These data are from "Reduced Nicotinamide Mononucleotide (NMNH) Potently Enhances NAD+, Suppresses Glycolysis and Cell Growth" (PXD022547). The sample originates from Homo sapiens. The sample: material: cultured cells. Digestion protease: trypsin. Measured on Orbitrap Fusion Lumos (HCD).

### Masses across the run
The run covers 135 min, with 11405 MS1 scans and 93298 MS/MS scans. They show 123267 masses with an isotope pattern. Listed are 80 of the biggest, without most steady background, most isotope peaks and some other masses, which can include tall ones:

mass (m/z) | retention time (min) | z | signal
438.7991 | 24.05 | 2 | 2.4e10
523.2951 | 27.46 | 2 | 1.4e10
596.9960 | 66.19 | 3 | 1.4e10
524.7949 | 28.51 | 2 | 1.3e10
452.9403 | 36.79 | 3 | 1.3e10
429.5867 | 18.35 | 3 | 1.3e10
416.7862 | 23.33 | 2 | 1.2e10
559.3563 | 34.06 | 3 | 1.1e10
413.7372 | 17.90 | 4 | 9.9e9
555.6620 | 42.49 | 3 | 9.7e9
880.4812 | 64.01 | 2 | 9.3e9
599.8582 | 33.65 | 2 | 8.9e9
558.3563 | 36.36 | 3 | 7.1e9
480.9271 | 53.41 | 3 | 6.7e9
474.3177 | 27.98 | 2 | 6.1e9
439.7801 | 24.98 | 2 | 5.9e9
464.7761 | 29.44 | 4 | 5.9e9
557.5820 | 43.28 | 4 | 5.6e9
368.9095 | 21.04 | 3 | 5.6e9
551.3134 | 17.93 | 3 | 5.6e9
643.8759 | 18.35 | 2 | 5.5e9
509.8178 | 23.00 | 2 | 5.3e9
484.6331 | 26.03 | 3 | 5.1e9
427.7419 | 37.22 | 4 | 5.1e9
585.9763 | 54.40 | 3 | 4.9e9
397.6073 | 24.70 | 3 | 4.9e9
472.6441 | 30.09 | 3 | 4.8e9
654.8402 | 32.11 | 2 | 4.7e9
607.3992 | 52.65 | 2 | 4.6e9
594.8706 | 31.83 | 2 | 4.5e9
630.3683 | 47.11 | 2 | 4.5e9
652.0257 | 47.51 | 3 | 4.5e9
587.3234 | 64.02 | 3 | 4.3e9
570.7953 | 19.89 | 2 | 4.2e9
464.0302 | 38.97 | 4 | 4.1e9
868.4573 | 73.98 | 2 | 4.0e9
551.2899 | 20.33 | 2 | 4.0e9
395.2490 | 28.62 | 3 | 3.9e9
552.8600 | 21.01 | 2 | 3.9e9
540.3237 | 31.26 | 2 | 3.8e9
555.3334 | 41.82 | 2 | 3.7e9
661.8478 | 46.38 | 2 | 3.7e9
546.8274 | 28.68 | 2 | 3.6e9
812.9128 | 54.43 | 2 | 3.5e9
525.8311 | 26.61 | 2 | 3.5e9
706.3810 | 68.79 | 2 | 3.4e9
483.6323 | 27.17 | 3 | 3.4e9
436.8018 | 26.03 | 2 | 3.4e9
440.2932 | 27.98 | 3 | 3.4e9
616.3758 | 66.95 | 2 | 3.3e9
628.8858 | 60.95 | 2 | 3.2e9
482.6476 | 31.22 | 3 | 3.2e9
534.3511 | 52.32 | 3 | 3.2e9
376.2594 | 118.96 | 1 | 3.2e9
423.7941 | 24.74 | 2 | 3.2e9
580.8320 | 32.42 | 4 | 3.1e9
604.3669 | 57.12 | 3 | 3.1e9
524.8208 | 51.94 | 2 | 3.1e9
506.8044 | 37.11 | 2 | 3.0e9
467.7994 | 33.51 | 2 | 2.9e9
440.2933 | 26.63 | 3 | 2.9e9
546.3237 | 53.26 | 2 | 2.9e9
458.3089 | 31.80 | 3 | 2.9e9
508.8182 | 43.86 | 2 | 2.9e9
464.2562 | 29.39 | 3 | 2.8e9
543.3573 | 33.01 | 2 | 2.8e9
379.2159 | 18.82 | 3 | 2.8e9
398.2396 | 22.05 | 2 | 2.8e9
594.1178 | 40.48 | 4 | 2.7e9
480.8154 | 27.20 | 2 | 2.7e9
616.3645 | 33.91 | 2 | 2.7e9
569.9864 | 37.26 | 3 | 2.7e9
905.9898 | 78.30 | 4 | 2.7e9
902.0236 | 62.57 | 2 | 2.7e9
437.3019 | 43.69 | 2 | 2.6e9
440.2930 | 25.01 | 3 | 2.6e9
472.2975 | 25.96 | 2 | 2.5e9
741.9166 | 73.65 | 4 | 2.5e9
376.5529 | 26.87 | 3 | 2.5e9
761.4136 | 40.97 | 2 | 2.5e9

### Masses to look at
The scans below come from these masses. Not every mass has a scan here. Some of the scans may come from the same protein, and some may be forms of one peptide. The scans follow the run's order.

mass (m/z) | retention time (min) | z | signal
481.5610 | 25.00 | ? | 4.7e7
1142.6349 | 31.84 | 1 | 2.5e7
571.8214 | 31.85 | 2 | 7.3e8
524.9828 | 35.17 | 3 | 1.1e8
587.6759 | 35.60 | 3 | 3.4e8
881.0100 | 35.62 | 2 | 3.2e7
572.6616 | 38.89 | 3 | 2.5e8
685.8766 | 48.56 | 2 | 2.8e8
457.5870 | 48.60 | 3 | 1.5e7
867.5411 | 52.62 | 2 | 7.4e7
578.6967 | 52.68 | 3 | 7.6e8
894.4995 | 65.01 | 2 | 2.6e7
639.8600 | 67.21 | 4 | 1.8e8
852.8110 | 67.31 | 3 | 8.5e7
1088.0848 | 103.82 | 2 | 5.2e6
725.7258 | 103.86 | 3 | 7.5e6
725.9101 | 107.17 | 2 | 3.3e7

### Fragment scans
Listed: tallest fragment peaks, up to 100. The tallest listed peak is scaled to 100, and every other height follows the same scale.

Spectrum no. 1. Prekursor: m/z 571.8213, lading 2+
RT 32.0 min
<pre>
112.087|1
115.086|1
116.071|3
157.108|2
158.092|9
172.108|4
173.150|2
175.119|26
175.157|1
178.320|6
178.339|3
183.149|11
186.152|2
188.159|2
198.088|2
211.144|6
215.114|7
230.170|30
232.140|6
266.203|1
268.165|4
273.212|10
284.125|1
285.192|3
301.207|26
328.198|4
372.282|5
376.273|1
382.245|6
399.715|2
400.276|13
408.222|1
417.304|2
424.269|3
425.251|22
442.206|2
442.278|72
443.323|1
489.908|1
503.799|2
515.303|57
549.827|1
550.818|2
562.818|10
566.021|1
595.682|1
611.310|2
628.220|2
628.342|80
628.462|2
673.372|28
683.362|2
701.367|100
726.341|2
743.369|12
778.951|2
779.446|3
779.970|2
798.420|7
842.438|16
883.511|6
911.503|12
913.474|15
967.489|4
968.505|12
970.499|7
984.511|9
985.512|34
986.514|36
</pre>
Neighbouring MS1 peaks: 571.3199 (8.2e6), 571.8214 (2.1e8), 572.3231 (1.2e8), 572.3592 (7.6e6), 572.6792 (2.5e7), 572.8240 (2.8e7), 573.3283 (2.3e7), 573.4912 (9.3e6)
Top hit: (tmt)-AVDGEPLGR
P(correct): 99%
Competing matches: nothing close
From: Peptidyl-prolyl cis-trans isomerase A (PPIA, P62937)
Peak identities: 175.119 y_1 +R, 232.140 y_2 +G, 442.278 y_4 +PL, 628.342 y_6 +GE, 743.369 y_7 +D, 842.438 y_8 +V, 301.207 b_1 +(tmt)-A, 400.276 b_2 +V, 515.303 b_3 +D, 701.367 b_5 +GE, 798.420 b_6 +P, 911.503 b_7 +L, 157.108 y_1-H2O, 158.092 y_1-NH3, 215.114 y_2-NH3, 328.198 y_3-NH3, 424.269 y_4-H2O, 425.251 y_4-NH3, 611.310 y_6-NH3, 726.341 y_7-NH3, 683.362 b_5-H2O, 273.212 a_1, 372.282 a_2, 673.372 a_5, 883.511 a_7, 562.818 p-H2O++, 183.149 internal PL-CO, 211.144 internal PL, 268.165 internal PLG, 284.125 internal GEP, 112.087 immonium R-NH3, 230.170 intact tag

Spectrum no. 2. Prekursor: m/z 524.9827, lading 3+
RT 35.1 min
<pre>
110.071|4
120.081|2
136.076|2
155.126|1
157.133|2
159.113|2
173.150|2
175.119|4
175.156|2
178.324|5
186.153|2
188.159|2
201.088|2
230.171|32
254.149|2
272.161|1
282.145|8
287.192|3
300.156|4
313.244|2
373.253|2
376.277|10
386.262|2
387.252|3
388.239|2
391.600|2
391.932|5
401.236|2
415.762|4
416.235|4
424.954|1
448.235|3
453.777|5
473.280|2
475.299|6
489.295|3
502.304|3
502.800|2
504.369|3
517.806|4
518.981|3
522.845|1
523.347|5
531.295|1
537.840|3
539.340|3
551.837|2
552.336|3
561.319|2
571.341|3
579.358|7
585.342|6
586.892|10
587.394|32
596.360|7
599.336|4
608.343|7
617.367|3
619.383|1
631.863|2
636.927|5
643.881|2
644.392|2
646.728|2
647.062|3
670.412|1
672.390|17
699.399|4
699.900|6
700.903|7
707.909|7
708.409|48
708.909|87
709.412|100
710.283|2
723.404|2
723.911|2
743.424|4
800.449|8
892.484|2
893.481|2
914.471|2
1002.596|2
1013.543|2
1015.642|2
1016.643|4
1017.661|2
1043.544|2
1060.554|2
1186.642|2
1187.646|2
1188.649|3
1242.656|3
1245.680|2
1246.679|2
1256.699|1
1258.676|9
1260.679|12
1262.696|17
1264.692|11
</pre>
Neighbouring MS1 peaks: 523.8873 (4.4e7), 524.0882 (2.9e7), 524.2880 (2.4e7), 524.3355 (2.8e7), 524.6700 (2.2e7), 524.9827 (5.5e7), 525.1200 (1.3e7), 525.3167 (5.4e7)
Top hit: (tmt)-GEK(tmt)GFGYK(tmt)
P(correct): 90%
Competing matches: nothing close
From: Peptidyl-prolyl cis-trans isomerase A (PPIA, P62937) (or a close relative)
Peak identities: 376.277 y_1 +K(tmt), 539.340 y_2 +Y, 596.360 y_3 +G, 743.424 y_4 +F, 800.449 y_5 +G, 579.358 y_6++ +K(tmt), 643.881 y_7++ +E, 287.192 b_1 +(tmt)-G, 416.235 b_2 +E, 387.252 b_3++ +K(tmt), 415.762 b_4++ +G, 489.295 b_5++ +F, 517.806 b_6++ +G, 599.336 b_7++ +Y, 388.239 a_2, 518.981 p-H2O+++, 120.081 immonium F, 136.076 immonium Y, 230.171 intact tag

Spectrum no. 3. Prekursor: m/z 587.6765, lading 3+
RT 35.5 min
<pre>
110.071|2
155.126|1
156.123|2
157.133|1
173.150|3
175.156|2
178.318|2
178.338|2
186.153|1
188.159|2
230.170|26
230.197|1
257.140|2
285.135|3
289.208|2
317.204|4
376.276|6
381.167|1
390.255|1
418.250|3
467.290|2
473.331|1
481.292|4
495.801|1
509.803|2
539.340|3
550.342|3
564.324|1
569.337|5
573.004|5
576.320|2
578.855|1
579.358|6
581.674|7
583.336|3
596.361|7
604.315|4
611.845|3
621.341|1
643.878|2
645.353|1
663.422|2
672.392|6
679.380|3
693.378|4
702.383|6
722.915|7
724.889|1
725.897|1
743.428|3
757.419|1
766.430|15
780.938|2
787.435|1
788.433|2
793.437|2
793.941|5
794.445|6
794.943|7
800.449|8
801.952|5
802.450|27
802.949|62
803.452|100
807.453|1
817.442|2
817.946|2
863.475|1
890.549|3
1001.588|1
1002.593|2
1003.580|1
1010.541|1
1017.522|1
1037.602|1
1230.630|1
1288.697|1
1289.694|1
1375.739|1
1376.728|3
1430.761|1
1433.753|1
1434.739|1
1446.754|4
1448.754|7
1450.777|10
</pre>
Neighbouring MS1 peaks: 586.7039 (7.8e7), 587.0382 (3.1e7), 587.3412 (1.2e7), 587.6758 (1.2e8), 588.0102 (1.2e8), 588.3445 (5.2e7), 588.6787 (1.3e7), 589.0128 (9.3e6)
Against scan 2, the neutral mass is about 188.08 Da heavier. The peaks in common include that scan's y_1, y_2, y_3, y_4, y_5, y_6++ and y_7++. Moved by the same mass, divided by the ion's charge: that scan's b_2 to 604.315 (b_4 here), b_3++ to 481.292 (b_5++ here), b_4++ to 509.803 (b_6++ here), b_5++ to 583.336 (b_7++ here), b_6++ to 611.845 (b_8++ here).
Top hit: (tmt)-STGEK(tmt)GFGYK(tmt)
P(correct): 99%
Competing matches: nothing close
From: Peptidyl-prolyl cis-trans isomerase A (PPIA, P62937)
Peak identities: 376.276 y_1 +K(tmt), 539.340 y_2 +Y, 596.361 y_3 +G, 743.428 y_4 +F, 800.449 y_5 +G, 579.358 y_6++ +K(tmt), 643.878 y_7++ +E, 672.392 y_8++ +G, 722.915 y_9++ +T, 317.204 b_1 +(tmt)-S, 418.250 b_2 +T, 604.315 b_4 +GE, 481.292 b_5++ +K(tmt), 509.803 b_6++ +G, 583.336 b_7++ +F, 611.845 b_8++ +G, 693.378 b_9++ +Y, 289.208 a_1, 390.255 a_2, 576.320 a_4, 581.674 p-H2O+++, 230.170 intact tag

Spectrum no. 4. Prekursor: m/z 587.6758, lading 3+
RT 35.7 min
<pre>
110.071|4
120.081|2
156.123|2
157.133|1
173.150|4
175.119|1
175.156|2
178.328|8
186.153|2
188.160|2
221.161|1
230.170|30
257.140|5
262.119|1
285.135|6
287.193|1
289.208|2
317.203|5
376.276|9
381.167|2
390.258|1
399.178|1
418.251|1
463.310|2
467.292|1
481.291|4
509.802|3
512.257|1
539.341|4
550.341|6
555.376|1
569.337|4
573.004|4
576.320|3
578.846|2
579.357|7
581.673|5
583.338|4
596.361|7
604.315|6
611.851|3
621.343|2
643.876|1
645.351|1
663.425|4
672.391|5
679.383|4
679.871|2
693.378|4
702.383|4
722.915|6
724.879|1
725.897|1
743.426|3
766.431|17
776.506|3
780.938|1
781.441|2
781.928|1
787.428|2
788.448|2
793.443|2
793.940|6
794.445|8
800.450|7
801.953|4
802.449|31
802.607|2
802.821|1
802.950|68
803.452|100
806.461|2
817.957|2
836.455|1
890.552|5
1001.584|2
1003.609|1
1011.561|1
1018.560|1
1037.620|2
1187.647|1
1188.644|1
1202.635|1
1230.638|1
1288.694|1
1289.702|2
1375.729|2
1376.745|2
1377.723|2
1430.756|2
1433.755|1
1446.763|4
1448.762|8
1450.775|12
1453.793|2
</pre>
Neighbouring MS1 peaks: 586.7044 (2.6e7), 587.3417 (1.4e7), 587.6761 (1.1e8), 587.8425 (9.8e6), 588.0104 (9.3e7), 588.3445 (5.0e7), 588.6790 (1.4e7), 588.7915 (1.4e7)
The same precursor as scan 3 and at about the same time. The peaks in common include scan 3's y_2, y_3, y_4, y_5, y_6++, y_7++, y_8++ and y_9++.
Top hit: (tmt)-STGEK(tmt)GFGYK(tmt)
P(correct): 99%
Competing matches: nothing close
From: Peptidyl-prolyl cis-trans isomerase A (PPIA, P62937)
Peak identities: 376.276 y_1 +K(tmt), 539.341 y_2 +Y, 596.361 y_3 +G, 743.426 y_4 +F, 800.450 y_5 +G, 579.357 y_6++ +K(tmt), 643.876 y_7++ +E, 672.391 y_8++ +G, 722.915 y_9++ +T, 317.203 b_1 +(tmt)-S, 418.251 b_2 +T, 604.315 b_4 +GE, 481.291 b_5++ +K(tmt), 509.802 b_6++ +G, 583.338 b_7++ +F, 611.851 b_8++ +G, 693.378 b_9++ +Y, 289.208 a_1, 390.258 a_2, 576.320 a_4, 581.673 p-H2O+++, 120.081 immonium F, 230.170 intact tag

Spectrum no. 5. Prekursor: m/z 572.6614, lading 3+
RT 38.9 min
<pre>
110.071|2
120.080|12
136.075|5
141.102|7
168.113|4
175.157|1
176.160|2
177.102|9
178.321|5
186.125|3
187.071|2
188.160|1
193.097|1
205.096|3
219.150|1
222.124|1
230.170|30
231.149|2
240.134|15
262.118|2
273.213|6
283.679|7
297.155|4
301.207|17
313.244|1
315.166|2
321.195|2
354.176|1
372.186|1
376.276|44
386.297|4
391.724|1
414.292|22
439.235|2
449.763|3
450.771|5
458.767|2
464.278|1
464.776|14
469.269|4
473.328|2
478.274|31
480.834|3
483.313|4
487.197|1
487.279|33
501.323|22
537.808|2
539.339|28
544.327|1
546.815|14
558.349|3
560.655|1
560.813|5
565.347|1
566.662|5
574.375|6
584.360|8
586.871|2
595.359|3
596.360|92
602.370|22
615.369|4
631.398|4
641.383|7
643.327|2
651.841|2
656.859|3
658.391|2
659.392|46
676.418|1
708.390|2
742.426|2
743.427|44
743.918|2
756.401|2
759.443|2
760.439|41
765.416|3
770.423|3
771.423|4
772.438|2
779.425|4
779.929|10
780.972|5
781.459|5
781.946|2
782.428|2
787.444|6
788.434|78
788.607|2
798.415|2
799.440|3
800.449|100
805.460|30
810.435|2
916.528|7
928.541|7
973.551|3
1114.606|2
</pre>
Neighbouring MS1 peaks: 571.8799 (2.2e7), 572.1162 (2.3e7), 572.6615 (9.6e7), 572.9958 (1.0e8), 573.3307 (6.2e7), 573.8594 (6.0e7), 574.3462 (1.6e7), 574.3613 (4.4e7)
Compared with scan 4, the neutral mass is about 45.04 Da lighter. Recurring here: scan 4's y_1, y_2, y_3, y_4 and y_5. Shifted by that mass, divided by the ion's charge: that scan's b_5++ to 458.767 (b_7++ here), b_6++ to 487.279 (b_8++ here), b_7++ to 560.813 (b_9++ here).
Top hit: ALSTGEK(tmt)GFGYK(tmt)
P(correct): 60%
Competing matches: nothing close
From: Peptidyl-prolyl cis-trans isomerase A (PPIA, P62937), if the peptide is right
Peak identities: 376.276 y_1 +K(tmt), 539.339 y_2 +Y, 596.360 y_3 +G, 743.427 y_4 +F, 800.449 y_5 +G, 916.528 b_7, 458.767 b_7++, 973.551 b_8 +G, 487.279 b_8++, 560.813 b_9++ +F, 449.763 b_7-H2O++, 478.274 b_8-H2O++, 566.662 p-H2O+++, 177.102 internal GF-CO, 187.071 internal GE, 205.096 internal GF, 262.118 internal GFG, 544.327 internal GEK(tmt), 120.080 immonium F, 136.075 immonium Y, 230.170 intact tag

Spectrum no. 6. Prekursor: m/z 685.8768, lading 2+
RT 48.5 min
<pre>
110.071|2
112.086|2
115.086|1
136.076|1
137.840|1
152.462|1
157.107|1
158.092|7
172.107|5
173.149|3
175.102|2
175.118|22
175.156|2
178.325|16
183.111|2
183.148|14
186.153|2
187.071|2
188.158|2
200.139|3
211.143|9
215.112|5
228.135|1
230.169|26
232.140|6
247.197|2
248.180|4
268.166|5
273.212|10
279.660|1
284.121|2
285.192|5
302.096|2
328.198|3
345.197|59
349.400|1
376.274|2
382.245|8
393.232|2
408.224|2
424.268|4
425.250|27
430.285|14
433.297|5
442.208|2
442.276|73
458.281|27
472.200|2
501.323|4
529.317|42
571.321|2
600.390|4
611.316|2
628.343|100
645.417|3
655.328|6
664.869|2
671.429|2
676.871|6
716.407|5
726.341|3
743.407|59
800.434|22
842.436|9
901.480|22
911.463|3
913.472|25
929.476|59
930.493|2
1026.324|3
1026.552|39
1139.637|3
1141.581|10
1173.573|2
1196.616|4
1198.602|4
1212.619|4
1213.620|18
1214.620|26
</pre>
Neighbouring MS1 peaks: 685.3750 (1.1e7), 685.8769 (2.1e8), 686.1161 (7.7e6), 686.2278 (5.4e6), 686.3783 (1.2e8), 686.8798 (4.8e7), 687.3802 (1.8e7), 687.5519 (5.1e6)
Against scan 1, this peptide measures about 228.11 Da heavier. Shared peaks include scan 1's y_1, y_2, y_4, y_6 and y_8. Moved by the same mass: that scan's b_1 to 529.317 (b_3 here), b_3 to 743.407 (b_5 here), b_5 to 929.476 (b_7 here).
Top hit: (tmt)-DIAVDGEPLGR
P(correct): 99%
Competing matches: nothing close
From: Peptidyl-prolyl cis-trans isomerase A (PPIA, P62937)
Peak identities: 175.118 y_1 +R, 232.140 y_2 +G, 442.276 y_4 +PL, 571.321 y_5 +E, 628.343 y_6 +G, 842.436 y_8 +VD, 913.472 y_9 +A, 1026.552 y_10 +I, 345.197 b_1 +(tmt)-D, 458.281 b_2 +I, 529.317 b_3 +A, 743.407 b_5 +VD, 800.434 b_6 +G, 929.476 b_7 +E, 157.107 y_1-H2O, 158.092 y_1-NH3, 215.112 y_2-NH3, 328.198 y_3-NH3, 424.268 y_4-H2O, 425.250 y_4-NH3, 611.316 y_6-NH3, 726.341 y_7-NH3, 911.463 b_7-H2O, 430.285 a_2, 501.323 a_3, 901.480 a_7, 676.871 p-H2O++, 183.148 internal PL-CO, 187.071 internal GE, 211.143 internal PL, 268.166 internal PLG, 302.096 internal DGE, 112.086 immonium R-NH3, 230.169 intact tag

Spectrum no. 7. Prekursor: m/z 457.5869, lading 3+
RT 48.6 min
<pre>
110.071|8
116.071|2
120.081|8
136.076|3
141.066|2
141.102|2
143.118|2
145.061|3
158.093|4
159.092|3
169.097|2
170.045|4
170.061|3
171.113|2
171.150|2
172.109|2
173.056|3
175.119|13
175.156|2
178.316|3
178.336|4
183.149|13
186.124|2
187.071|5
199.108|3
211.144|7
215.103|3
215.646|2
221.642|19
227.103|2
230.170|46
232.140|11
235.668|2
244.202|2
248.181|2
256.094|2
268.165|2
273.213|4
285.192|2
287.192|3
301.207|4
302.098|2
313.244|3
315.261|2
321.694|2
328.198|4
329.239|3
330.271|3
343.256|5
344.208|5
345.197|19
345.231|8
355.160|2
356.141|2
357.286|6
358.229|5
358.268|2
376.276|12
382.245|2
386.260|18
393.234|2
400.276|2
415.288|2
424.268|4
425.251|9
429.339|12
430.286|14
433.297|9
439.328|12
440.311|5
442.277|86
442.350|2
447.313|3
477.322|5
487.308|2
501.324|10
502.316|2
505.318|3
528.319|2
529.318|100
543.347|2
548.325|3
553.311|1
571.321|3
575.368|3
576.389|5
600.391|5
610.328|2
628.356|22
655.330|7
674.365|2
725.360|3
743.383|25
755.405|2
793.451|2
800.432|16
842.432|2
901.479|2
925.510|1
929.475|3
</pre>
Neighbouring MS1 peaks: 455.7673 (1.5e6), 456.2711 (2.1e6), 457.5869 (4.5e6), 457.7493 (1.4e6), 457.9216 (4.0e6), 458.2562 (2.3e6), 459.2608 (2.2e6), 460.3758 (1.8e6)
The same neutral mass as scan 6, at another charge and at about the same time. Recurring here: scan 6's b_3, b_6, b_7, y_1, y_2, y_4, y_5 and y_8.
Top hit: (tmt)-DIAVDGEPLGR
P(correct): 99%
Competing matches: nothing close
From: Peptidyl-prolyl cis-trans isomerase A (PPIA, P62937)
Peak identities: 175.119 y_1 +R, 232.140 y_2 +G, 442.277 y_4 +PL, 221.642 y_4++, 571.321 y_5 +E, 842.432 y_8 +VDG, 345.197 b_1 +(tmt)-D, 529.318 b_3 +IA, 800.432 b_6 +VDG, 929.475 b_7 +E, 158.093 y_1-NH3, 328.198 y_3-NH3, 424.268 y_4-H2O, 425.251 y_4-NH3, 553.311 y_5-H2O, 610.328 y_6-H2O, 725.360 y_7-H2O, 430.286 a_2, 501.324 a_3, 901.479 a_7, 143.118 internal AV-CO, 145.061 internal DG-CO, 171.113 internal AV, 173.056 internal DG, 183.149 internal PL-CO, 187.071 internal GE, 199.108 internal EP-CO, 211.144 internal PL, 215.103 internal VD, 227.103 internal EP, 268.165 internal PLG, 302.098 internal DGE, 230.170 intact tag

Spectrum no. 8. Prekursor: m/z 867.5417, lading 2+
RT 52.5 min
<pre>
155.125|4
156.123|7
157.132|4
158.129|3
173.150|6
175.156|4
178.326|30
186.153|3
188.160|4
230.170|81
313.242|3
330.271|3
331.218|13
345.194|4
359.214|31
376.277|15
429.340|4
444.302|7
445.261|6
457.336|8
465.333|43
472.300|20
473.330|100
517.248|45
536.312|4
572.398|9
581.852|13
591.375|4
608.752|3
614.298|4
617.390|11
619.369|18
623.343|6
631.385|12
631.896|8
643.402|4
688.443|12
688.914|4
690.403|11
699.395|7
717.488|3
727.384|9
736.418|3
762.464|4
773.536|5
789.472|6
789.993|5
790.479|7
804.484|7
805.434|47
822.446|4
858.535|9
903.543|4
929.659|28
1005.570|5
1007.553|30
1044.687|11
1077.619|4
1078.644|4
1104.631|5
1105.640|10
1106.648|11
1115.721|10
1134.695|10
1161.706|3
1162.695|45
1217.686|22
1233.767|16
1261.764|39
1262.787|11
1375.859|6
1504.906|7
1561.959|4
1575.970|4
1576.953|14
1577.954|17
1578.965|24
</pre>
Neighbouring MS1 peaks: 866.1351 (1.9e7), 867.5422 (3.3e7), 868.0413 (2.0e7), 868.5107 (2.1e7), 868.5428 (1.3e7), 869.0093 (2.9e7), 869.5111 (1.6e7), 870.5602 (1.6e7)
Top hit: (tmt)-ELFADK(tmt)VPK(tmt)
P(correct): 99%
Competing matches: nothing close
From: Peptidyl-prolyl cis-trans isomerase A (PPIA, P62937)
Peak identities: 376.277 y_1 +K(tmt), 473.330 y_2 +P, 572.398 y_3 +V, 929.659 y_4 +K(tmt), 465.333 y_4++, 1044.687 y_5 +D, 1115.721 y_6 +A, 1262.787 y_7 +F, 631.896 y_7++, 688.443 y_8++ +L, 359.214 b_1 +(tmt)-E, 472.300 b_2 +L, 619.369 b_3 +F, 690.403 b_4 +A, 805.434 b_5 +D, 1162.695 b_6 +K(tmt), 581.852 b_6++, 1261.764 b_7 +V, 631.385 b_7++, 331.218 a_1, 444.302 a_2, 591.375 a_3, 1134.695 a_6, 1233.767 a_7, 858.535 p-H2O++, 429.340 internal K(tmt)V-CO, 457.336 internal K(tmt)V, 643.402 internal ADK(tmt)V, 230.170 intact tag

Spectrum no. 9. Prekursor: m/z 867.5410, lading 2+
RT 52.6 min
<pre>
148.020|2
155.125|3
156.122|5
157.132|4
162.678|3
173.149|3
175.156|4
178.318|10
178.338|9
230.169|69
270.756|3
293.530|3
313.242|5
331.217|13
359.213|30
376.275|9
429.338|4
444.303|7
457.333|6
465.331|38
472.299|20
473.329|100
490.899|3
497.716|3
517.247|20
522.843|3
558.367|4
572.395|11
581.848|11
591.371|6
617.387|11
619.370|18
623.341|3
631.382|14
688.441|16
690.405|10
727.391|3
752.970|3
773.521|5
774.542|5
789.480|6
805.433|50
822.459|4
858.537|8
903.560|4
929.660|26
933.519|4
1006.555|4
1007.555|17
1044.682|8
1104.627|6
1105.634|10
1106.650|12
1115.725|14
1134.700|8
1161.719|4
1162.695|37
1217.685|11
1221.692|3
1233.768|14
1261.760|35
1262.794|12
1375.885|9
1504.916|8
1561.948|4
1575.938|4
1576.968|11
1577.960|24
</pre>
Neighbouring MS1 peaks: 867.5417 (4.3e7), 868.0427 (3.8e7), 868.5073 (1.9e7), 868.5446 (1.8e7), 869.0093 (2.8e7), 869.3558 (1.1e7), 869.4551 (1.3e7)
The same precursor as scan 8 and at about the same time. Recurring here: that scan's y_2, y_3, y_4, y_4++, y_5, y_6, y_7 and y_8++.
Top hit: (tmt)-ELFADK(tmt)VPK(tmt)
P(correct): 99%
Competing matches: nothing close
From: Peptidyl-prolyl cis-trans isomerase A (PPIA, P62937)
Peak identities: 376.275 y_1 +K(tmt), 473.329 y_2 +P, 572.395 y_3 +V, 929.660 y_4 +K(tmt), 465.331 y_4++, 1044.682 y_5 +D, 522.843 y_5++, 1115.725 y_6 +A, 558.367 y_6++, 1262.794 y_7 +F, 1375.885 y_8 +L, 688.441 y_8++, 359.213 b_1 +(tmt)-E, 472.299 b_2 +L, 619.370 b_3 +F, 690.405 b_4 +A, 805.433 b_5 +D, 1162.695 b_6 +K(tmt), 581.848 b_6++, 1261.760 b_7 +V, 631.382 b_7++, 331.217 a_1, 444.303 a_2, 591.371 a_3, 1134.700 a_6, 1233.768 a_7, 858.537 p-H2O++, 429.338 internal K(tmt)V-CO, 457.333 internal K(tmt)V, 230.169 intact tag

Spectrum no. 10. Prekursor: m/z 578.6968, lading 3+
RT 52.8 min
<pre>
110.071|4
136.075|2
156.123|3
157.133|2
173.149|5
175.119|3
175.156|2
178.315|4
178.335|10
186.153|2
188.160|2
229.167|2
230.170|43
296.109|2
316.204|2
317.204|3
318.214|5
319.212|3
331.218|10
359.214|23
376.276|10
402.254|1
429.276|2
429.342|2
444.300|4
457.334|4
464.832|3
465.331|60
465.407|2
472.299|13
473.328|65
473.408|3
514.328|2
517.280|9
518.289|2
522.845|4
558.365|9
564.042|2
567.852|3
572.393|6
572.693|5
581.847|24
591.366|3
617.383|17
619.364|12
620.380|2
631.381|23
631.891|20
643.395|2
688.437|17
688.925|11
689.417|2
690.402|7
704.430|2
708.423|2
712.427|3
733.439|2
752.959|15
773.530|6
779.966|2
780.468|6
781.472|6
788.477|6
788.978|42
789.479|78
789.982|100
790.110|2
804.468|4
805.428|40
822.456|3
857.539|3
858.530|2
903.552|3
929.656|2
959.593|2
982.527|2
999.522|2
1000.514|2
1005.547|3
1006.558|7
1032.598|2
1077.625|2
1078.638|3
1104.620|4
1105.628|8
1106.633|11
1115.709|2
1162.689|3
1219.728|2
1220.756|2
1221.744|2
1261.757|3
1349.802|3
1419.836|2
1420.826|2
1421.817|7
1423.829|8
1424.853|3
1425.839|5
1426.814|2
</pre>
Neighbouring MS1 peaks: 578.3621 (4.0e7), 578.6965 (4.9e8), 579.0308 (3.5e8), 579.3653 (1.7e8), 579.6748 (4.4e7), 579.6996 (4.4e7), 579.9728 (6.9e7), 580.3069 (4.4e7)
Same neutral mass as scan 8, in a different charge state and at about the same time. The peaks in common include scan 8's y_1, y_2, y_3, y_4, y_4++, y_6, y_7++ and y_8++.
Top hit: (tmt)-ELFADK(tmt)VPK(tmt)
P(correct): 99%
Competing matches: nothing close
From: Peptidyl-prolyl cis-trans isomerase A (PPIA, P62937)
Peak identities: 376.276 y_1 +K(tmt), 473.328 y_2 +P, 572.393 y_3 +V, 929.656 y_4 +K(tmt), 465.331 y_4++, 522.845 y_5++ +D, 1115.709 y_6 +A, 558.365 y_6++, 631.891 y_7++ +F, 688.437 y_8++ +L, 359.214 b_1 +(tmt)-E, 472.299 b_2 +L, 619.364 b_3 +F, 690.402 b_4 +A, 805.428 b_5 +D, 1162.689 b_6 +K(tmt), 581.847 b_6++, 1261.757 b_7 +V, 631.381 b_7++, 514.328 y_5-NH3++, 331.218 a_1, 444.300 a_2, 591.366 a_3, 572.693 p-H2O+++, 429.342 internal K(tmt)V-CO, 457.334 internal K(tmt)V, 643.395 internal ADK(tmt)V, 230.170 intact tag

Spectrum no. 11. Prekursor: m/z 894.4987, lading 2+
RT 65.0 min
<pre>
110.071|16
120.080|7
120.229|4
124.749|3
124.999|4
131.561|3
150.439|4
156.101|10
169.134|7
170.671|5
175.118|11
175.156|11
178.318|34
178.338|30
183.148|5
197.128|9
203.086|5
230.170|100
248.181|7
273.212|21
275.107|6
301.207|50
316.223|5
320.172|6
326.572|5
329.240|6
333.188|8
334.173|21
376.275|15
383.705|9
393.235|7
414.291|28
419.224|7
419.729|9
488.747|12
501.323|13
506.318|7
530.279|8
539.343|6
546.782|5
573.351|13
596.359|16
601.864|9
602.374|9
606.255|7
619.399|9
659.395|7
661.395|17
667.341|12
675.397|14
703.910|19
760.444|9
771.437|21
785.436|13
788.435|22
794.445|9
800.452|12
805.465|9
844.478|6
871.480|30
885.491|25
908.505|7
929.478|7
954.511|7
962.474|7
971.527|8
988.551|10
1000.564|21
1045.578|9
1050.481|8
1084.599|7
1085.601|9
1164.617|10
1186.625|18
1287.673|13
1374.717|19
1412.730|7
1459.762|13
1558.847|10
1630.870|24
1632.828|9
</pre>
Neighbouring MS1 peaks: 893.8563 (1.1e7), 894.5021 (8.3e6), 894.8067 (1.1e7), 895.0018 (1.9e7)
Relative to scan 3, the neutral mass is about 26.98 Da heavier. Recurring here: scan 3's y_1, y_2, y_3 and y_5.
Top hit: (tmt)-ALSTGEK(lac)GFGYK(tmt)
P(correct): 75%
Competing matches: nothing close
From: Peptidyl-prolyl cis-trans isomerase A (PPIA, P62937), if the peptide is right
Peak identities: 376.275 y_1 +K(tmt), 539.343 y_2 +Y, 596.359 y_3 +G, 800.452 y_5 +GF, 1000.564 y_6 +K(lac), 1186.625 y_8 +GE, 1287.673 y_9 +T, 1374.717 y_10 +S, 301.207 b_1 +(tmt)-A, 414.291 b_2 +L, 501.323 b_3 +S, 602.374 b_4 +T, 659.395 b_5 +G, 788.435 b_6 +E, 988.551 b_7 +K(lac), 1045.578 b_8 +G, 1412.730 b_11 +FGY, 971.527 b_7-NH3, 273.212 a_1, 760.444 a_6, 885.491 p-H2O++, 120.080 immonium F, 230.170 intact tag

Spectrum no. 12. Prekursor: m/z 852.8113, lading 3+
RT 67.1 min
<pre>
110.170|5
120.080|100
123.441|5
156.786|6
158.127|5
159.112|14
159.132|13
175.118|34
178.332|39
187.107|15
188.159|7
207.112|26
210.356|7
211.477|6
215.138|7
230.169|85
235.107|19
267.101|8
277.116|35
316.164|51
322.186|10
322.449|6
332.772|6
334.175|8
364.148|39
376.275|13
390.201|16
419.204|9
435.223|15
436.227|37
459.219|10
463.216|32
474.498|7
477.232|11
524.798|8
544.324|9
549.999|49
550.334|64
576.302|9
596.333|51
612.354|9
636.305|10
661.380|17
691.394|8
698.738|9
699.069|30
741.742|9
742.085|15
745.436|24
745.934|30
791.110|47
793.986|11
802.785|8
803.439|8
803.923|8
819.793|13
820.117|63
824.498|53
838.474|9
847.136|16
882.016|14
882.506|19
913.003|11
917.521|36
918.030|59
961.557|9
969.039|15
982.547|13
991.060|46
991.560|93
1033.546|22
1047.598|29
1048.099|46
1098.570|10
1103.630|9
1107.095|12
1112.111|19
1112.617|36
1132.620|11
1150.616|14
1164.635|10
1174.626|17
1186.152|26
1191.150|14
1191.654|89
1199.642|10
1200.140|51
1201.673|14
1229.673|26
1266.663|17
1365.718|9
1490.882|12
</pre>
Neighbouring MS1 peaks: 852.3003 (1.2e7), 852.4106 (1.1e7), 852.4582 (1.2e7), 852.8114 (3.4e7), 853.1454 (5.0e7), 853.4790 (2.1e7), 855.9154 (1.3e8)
Top hit: VSFELFADK(tmt)VPK(tmt)TAENFR
P(correct): 99%
Competing matches: nothing close
From: Peptidyl-prolyl cis-trans isomerase A (PPIA, P62937)
Peak identities: 175.118 y_1 +R, 322.186 y_2 +F, 436.227 y_3 +N, 636.305 y_5 +AE, 1191.654 y_8 +PK(tmt)T, 596.333 y_8++, 824.498 y_10++ +K(tmt)V, 882.016 y_11++ +D, 917.521 y_12++ +A, 991.060 y_13++ +F, 1047.598 y_14++ +L, 1112.111 y_15++ +E, 187.107 b_2 +VS, 334.175 b_3 +F, 463.216 b_4 +E, 576.302 b_5 +L, 1266.663 b_9, 419.204 y_3-NH3, 1174.626 y_8-NH3, 982.547 y_13-NH3++, 1103.630 y_15-NH3++, 316.164 b_3-H2O, 159.112 a_2, 435.223 a_4, 847.136 p-NH3+++, 364.148 internal SFE, 390.201 internal FEL, 477.232 internal SFEL, 544.324 internal ADK(tmt), 691.394 internal FADK(tmt), 120.080 immonium F, 230.169 intact tag, 918.030 y_12++ M+1, 991.560 y_13++ M+1, 1048.099 y_14++ M+1, 1112.617 y_15++ M+1

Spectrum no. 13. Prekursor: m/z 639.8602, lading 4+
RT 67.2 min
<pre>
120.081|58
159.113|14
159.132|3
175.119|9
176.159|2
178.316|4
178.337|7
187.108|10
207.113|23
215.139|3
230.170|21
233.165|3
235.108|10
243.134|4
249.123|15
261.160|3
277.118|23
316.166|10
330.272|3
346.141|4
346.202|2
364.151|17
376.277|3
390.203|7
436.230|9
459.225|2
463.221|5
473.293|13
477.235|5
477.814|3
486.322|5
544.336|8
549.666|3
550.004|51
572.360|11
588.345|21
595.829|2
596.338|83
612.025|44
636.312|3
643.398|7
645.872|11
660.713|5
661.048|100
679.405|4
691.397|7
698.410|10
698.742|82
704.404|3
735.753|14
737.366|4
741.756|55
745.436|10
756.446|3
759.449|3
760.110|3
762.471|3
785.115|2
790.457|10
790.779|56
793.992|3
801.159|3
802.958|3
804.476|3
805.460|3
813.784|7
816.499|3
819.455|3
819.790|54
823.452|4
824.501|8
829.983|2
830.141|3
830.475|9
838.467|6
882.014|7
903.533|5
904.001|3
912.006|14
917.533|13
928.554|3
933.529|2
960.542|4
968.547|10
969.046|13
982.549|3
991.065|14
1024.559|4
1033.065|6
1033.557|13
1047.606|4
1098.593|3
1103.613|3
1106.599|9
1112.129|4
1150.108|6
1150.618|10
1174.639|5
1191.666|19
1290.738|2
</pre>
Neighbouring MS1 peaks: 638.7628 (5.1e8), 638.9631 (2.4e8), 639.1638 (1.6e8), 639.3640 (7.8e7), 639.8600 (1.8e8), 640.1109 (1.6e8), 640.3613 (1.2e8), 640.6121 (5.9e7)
Same neutral mass as scan 12, in a different charge state and at about the same time. The peaks in common include that scan's y_8, y_8++, y_10++, y_11++, y_12++, y_13++, y_14++ and y_15++.
Top hit: VSFELFADK(tmt)VPK(tmt)TAENFR
P(correct): 99%
Competing matches: nothing close
From: Peptidyl-prolyl cis-trans isomerase A (PPIA, P62937)
Peak identities: 175.119 y_1 +R, 436.230 y_3 +NF, 636.312 y_5 +AE, 1191.666 y_8 +PK(tmt)T, 596.338 y_8++, 1290.738 y_9 +V, 645.872 y_9++, 824.501 y_10++ +K(tmt), 550.004 y_10+++, 882.014 y_11++ +D, 588.345 y_11+++, 917.533 y_12++ +A, 612.025 y_12+++, 991.065 y_13++ +F, 661.048 y_13+++, 1047.606 y_14++ +L, 698.742 y_14+++, 1112.129 y_15++ +E, 741.756 y_15+++, 790.779 y_16+++ +F, 819.790 y_17+++ +S, 187.108 b_2 +VS, 463.221 b_4 +FE, 1174.639 y_8-NH3, 982.549 y_13-NH3++, 1103.613 y_15-NH3++, 316.166 b_3-H2O, 159.113 a_2, 207.113 internal SF-CO, 215.139 internal EL-CO, 233.165 internal LF-CO, 235.108 internal SF, 243.134 internal EL, 249.123 internal FE-CO, 261.160 internal LF, 277.118 internal FE, 346.141 internal SFE-H2O, 364.151 internal SFE, 390.203 internal FEL, 473.293 internal DK(tmt), 477.235 internal SFEL, 572.360 internal DK(tmt)V, 643.398 internal ADK(tmt)V, 691.397 internal FADK(tmt), 756.446 internal PK(tmt)TAE, 120.081 immonium F, 230.170 intact tag

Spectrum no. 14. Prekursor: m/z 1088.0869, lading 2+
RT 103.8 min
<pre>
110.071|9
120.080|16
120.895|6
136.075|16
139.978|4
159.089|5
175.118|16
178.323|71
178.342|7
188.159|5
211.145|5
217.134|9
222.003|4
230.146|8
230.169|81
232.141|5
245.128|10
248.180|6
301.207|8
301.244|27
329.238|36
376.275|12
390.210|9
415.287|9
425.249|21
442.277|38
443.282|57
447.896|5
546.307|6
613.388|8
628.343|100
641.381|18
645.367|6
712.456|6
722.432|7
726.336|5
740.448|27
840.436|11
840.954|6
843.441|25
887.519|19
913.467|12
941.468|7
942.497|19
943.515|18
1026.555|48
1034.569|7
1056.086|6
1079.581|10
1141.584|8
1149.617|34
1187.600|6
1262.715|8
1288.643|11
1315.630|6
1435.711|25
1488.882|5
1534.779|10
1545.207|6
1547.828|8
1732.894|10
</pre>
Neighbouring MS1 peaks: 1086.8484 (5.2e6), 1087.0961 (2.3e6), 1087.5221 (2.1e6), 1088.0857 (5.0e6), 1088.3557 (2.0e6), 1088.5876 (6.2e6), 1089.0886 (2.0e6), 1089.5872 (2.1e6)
Against scan 6, the neutral mass is about 804.42 Da heavier. The peaks in common include scan 6's y_1, y_2, y_4, y_6, y_9 and y_10. Shifted by that mass: that scan's b_1 to 1149.617 (b_8 here), b_2 to 1262.715 (b_9 here), b_5 to 1547.828 (b_12 here).
Top hit: (tmt)-VNPTVFFDIAVDGEPLGR
P(correct): 99%
Competing matches: nothing close
From: Peptidyl-prolyl cis-trans isomerase A (PPIA, P62937)
Peak identities: 175.118 y_1 +R, 232.141 y_2 +G, 442.277 y_4 +PL, 628.343 y_6 +GE, 913.467 y_9 +AVD, 1026.555 y_10 +I, 1141.584 y_11 +D, 1288.643 y_12 +F, 1435.711 y_13 +F, 1534.779 y_14 +V, 1732.894 y_16 +PT, 329.238 b_1 +(tmt)-V, 443.282 b_2 +N, 641.381 b_4 +PT, 740.448 b_5 +V, 887.519 b_6 +F, 1034.569 b_7 +F, 1149.617 b_8 +D, 1262.715 b_9 +I, 1547.828 b_12 +AVD, 425.249 y_4-NH3, 726.336 y_7-NH3, 722.432 b_5-H2O, 301.244 a_1, 415.287 a_2, 613.388 a_4, 712.456 a_5, 1079.581 p-NH3++, 211.145 internal PL, 120.080 immonium F, 230.169 intact tag

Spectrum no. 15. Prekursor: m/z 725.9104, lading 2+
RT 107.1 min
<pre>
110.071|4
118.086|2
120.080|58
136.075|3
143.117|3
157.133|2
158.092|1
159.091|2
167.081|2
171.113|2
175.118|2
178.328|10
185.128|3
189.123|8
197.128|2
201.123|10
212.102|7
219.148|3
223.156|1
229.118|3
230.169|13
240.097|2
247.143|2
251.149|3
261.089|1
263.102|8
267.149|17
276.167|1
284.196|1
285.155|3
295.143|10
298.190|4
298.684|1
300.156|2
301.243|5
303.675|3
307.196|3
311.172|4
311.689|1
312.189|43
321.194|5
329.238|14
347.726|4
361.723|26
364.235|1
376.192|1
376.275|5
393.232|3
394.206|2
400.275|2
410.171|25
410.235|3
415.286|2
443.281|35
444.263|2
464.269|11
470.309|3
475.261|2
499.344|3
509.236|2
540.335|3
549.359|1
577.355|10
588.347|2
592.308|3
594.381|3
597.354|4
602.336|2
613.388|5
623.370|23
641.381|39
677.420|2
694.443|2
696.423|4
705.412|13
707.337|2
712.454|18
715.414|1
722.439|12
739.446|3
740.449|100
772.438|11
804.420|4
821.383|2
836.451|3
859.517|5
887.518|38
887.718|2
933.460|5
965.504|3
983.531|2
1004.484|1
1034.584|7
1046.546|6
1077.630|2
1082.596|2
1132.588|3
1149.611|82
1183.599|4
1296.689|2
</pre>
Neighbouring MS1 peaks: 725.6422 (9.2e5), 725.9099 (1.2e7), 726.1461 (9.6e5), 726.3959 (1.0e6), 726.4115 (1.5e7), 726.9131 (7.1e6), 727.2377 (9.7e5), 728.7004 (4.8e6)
Against scan 14, this peptide measures about 724.35 Da lighter. Shared peaks include scan 14's b_1, b_2, b_4, b_5, b_6, b_7 and b_8.
Top hit: (tmt)-VNPTVFFDIAV
P(correct): 99%
Competing matches: nothing close
From: Peptidyl-prolyl cis-trans isomerase A (PPIA, P62937)
Peak identities: 118.086 y_1 +V, 189.123 y_2 +A, 329.238 b_1 +(tmt)-V, 443.281 b_2 +N, 540.335 b_3 +P, 641.381 b_4 +T, 740.449 b_5 +V, 887.518 b_6 +F, 1034.584 b_7 +F, 1149.611 b_8 +D, 171.113 y_2-H2O, 284.196 y_3-H2O, 623.370 b_4-H2O, 722.439 b_5-H2O, 1132.588 b_8-NH3, 301.243 a_1, 415.286 a_2, 613.388 a_4, 712.454 a_5, 859.517 a_6, 157.133 internal IA-CO, 185.128 internal IA, 201.123 internal TV, 212.102 internal NP, 219.148 internal VF-CO, 229.118 internal DI, 247.143 internal VF, 263.102 internal FD, 267.149 internal FF-CO, 295.143 internal FF, 300.156 internal DIA, 410.171 internal FFD, 509.236 internal VFFD, 592.308 internal PTVFF, 707.337 internal PTVFFD, 120.080 immonium F, 230.169 intact tag

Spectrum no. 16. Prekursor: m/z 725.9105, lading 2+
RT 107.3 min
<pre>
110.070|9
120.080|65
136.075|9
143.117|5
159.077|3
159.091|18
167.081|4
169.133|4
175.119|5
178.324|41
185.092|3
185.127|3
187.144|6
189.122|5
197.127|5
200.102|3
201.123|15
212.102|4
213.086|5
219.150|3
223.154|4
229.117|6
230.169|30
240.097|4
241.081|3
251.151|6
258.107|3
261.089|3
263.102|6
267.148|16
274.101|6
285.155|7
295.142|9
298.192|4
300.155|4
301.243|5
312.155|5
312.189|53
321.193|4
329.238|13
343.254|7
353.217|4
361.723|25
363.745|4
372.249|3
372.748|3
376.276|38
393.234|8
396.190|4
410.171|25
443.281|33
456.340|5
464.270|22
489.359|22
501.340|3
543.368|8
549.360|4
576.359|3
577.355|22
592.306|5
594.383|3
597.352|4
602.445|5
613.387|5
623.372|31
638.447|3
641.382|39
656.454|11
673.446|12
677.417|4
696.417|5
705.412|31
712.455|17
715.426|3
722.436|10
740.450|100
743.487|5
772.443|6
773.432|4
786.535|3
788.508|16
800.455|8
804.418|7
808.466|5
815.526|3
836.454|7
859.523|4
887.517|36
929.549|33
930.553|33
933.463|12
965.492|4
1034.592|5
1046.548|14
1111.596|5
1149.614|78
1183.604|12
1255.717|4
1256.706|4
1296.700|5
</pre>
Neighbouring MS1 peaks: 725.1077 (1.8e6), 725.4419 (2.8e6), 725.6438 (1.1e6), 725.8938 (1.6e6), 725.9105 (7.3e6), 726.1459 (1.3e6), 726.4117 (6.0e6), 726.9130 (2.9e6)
The same precursor as scan 15 and at about the same time. Recurring here: scan 15's b_1, b_2, b_4, b_5, b_6, b_7, b_8 and y_2.
Top hit: (tmt)-VNPTVFFDIAV
P(correct): 99%
Competing matches: nothing close
From: Peptidyl-prolyl cis-trans isomerase A (PPIA, P62937)
Peak identities: 189.122 y_2 +AV, 329.238 b_1 +(tmt)-V, 443.281 b_2 +N, 641.382 b_4 +PT, 740.450 b_5 +V, 887.517 b_6 +F, 1034.592 b_7 +F, 1149.614 b_8 +D, 623.372 b_4-H2O, 722.436 b_5-H2O, 301.243 a_1, 613.387 a_4, 712.455 a_5, 859.523 a_6, 300.155 internal DIA, 410.171 internal FFD, 120.080 immonium F, 230.169 intact tag

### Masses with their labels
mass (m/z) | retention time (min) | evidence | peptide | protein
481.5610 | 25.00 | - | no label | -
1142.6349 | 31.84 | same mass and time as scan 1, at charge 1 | (tmt)-AVDGEPLGR | PPIA
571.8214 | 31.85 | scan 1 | (tmt)-AVDGEPLGR | PPIA
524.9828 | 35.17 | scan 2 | (tmt)-GEK(tmt)GFGYK(tmt) | PPIA (or a close relative)
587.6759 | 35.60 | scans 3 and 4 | (tmt)-STGEK(tmt)GFGYK(tmt) | PPIA
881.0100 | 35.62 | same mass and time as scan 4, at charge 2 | (tmt)-STGEK(tmt)GFGYK(tmt) | PPIA
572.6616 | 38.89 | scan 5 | ALSTGEK(tmt)GFGYK(tmt) (uncertain) | PPIA, if the peptide is right
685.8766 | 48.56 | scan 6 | (tmt)-DIAVDGEPLGR | PPIA
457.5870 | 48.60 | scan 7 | (tmt)-DIAVDGEPLGR | PPIA
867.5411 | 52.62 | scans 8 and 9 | (tmt)-ELFADK(tmt)VPK(tmt) | PPIA
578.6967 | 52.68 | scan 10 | (tmt)-ELFADK(tmt)VPK(tmt) | PPIA
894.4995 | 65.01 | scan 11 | (tmt)-ALSTGEK(lac)GFGYK(tmt) (uncertain) | PPIA, if the peptide is right
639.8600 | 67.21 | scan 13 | VSFELFADK(tmt)VPK(tmt)TAENFR | PPIA
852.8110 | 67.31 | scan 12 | VSFELFADK(tmt)VPK(tmt)TAENFR | PPIA
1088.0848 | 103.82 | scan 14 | (tmt)-VNPTVFFDIAVDGEPLGR | PPIA
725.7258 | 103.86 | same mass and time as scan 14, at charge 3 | (tmt)-VNPTVFFDIAVDGEPLGR | PPIA
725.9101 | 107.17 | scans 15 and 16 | (tmt)-VNPTVFFDIAV | PPIA

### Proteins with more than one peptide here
- Scans 1, 2, 3, 4, 6, 7, 8, 9, 10, 12, 13, 14, 15 and 16: 8 peptides of Peptidyl-prolyl cis-trans isomerase A (PPIA, P62937). These scans cover residues 2-37 and 40-49 of its 165 residues. 1 of the peptides could also come from a close relative. Scans 5 and 11 may belong here too.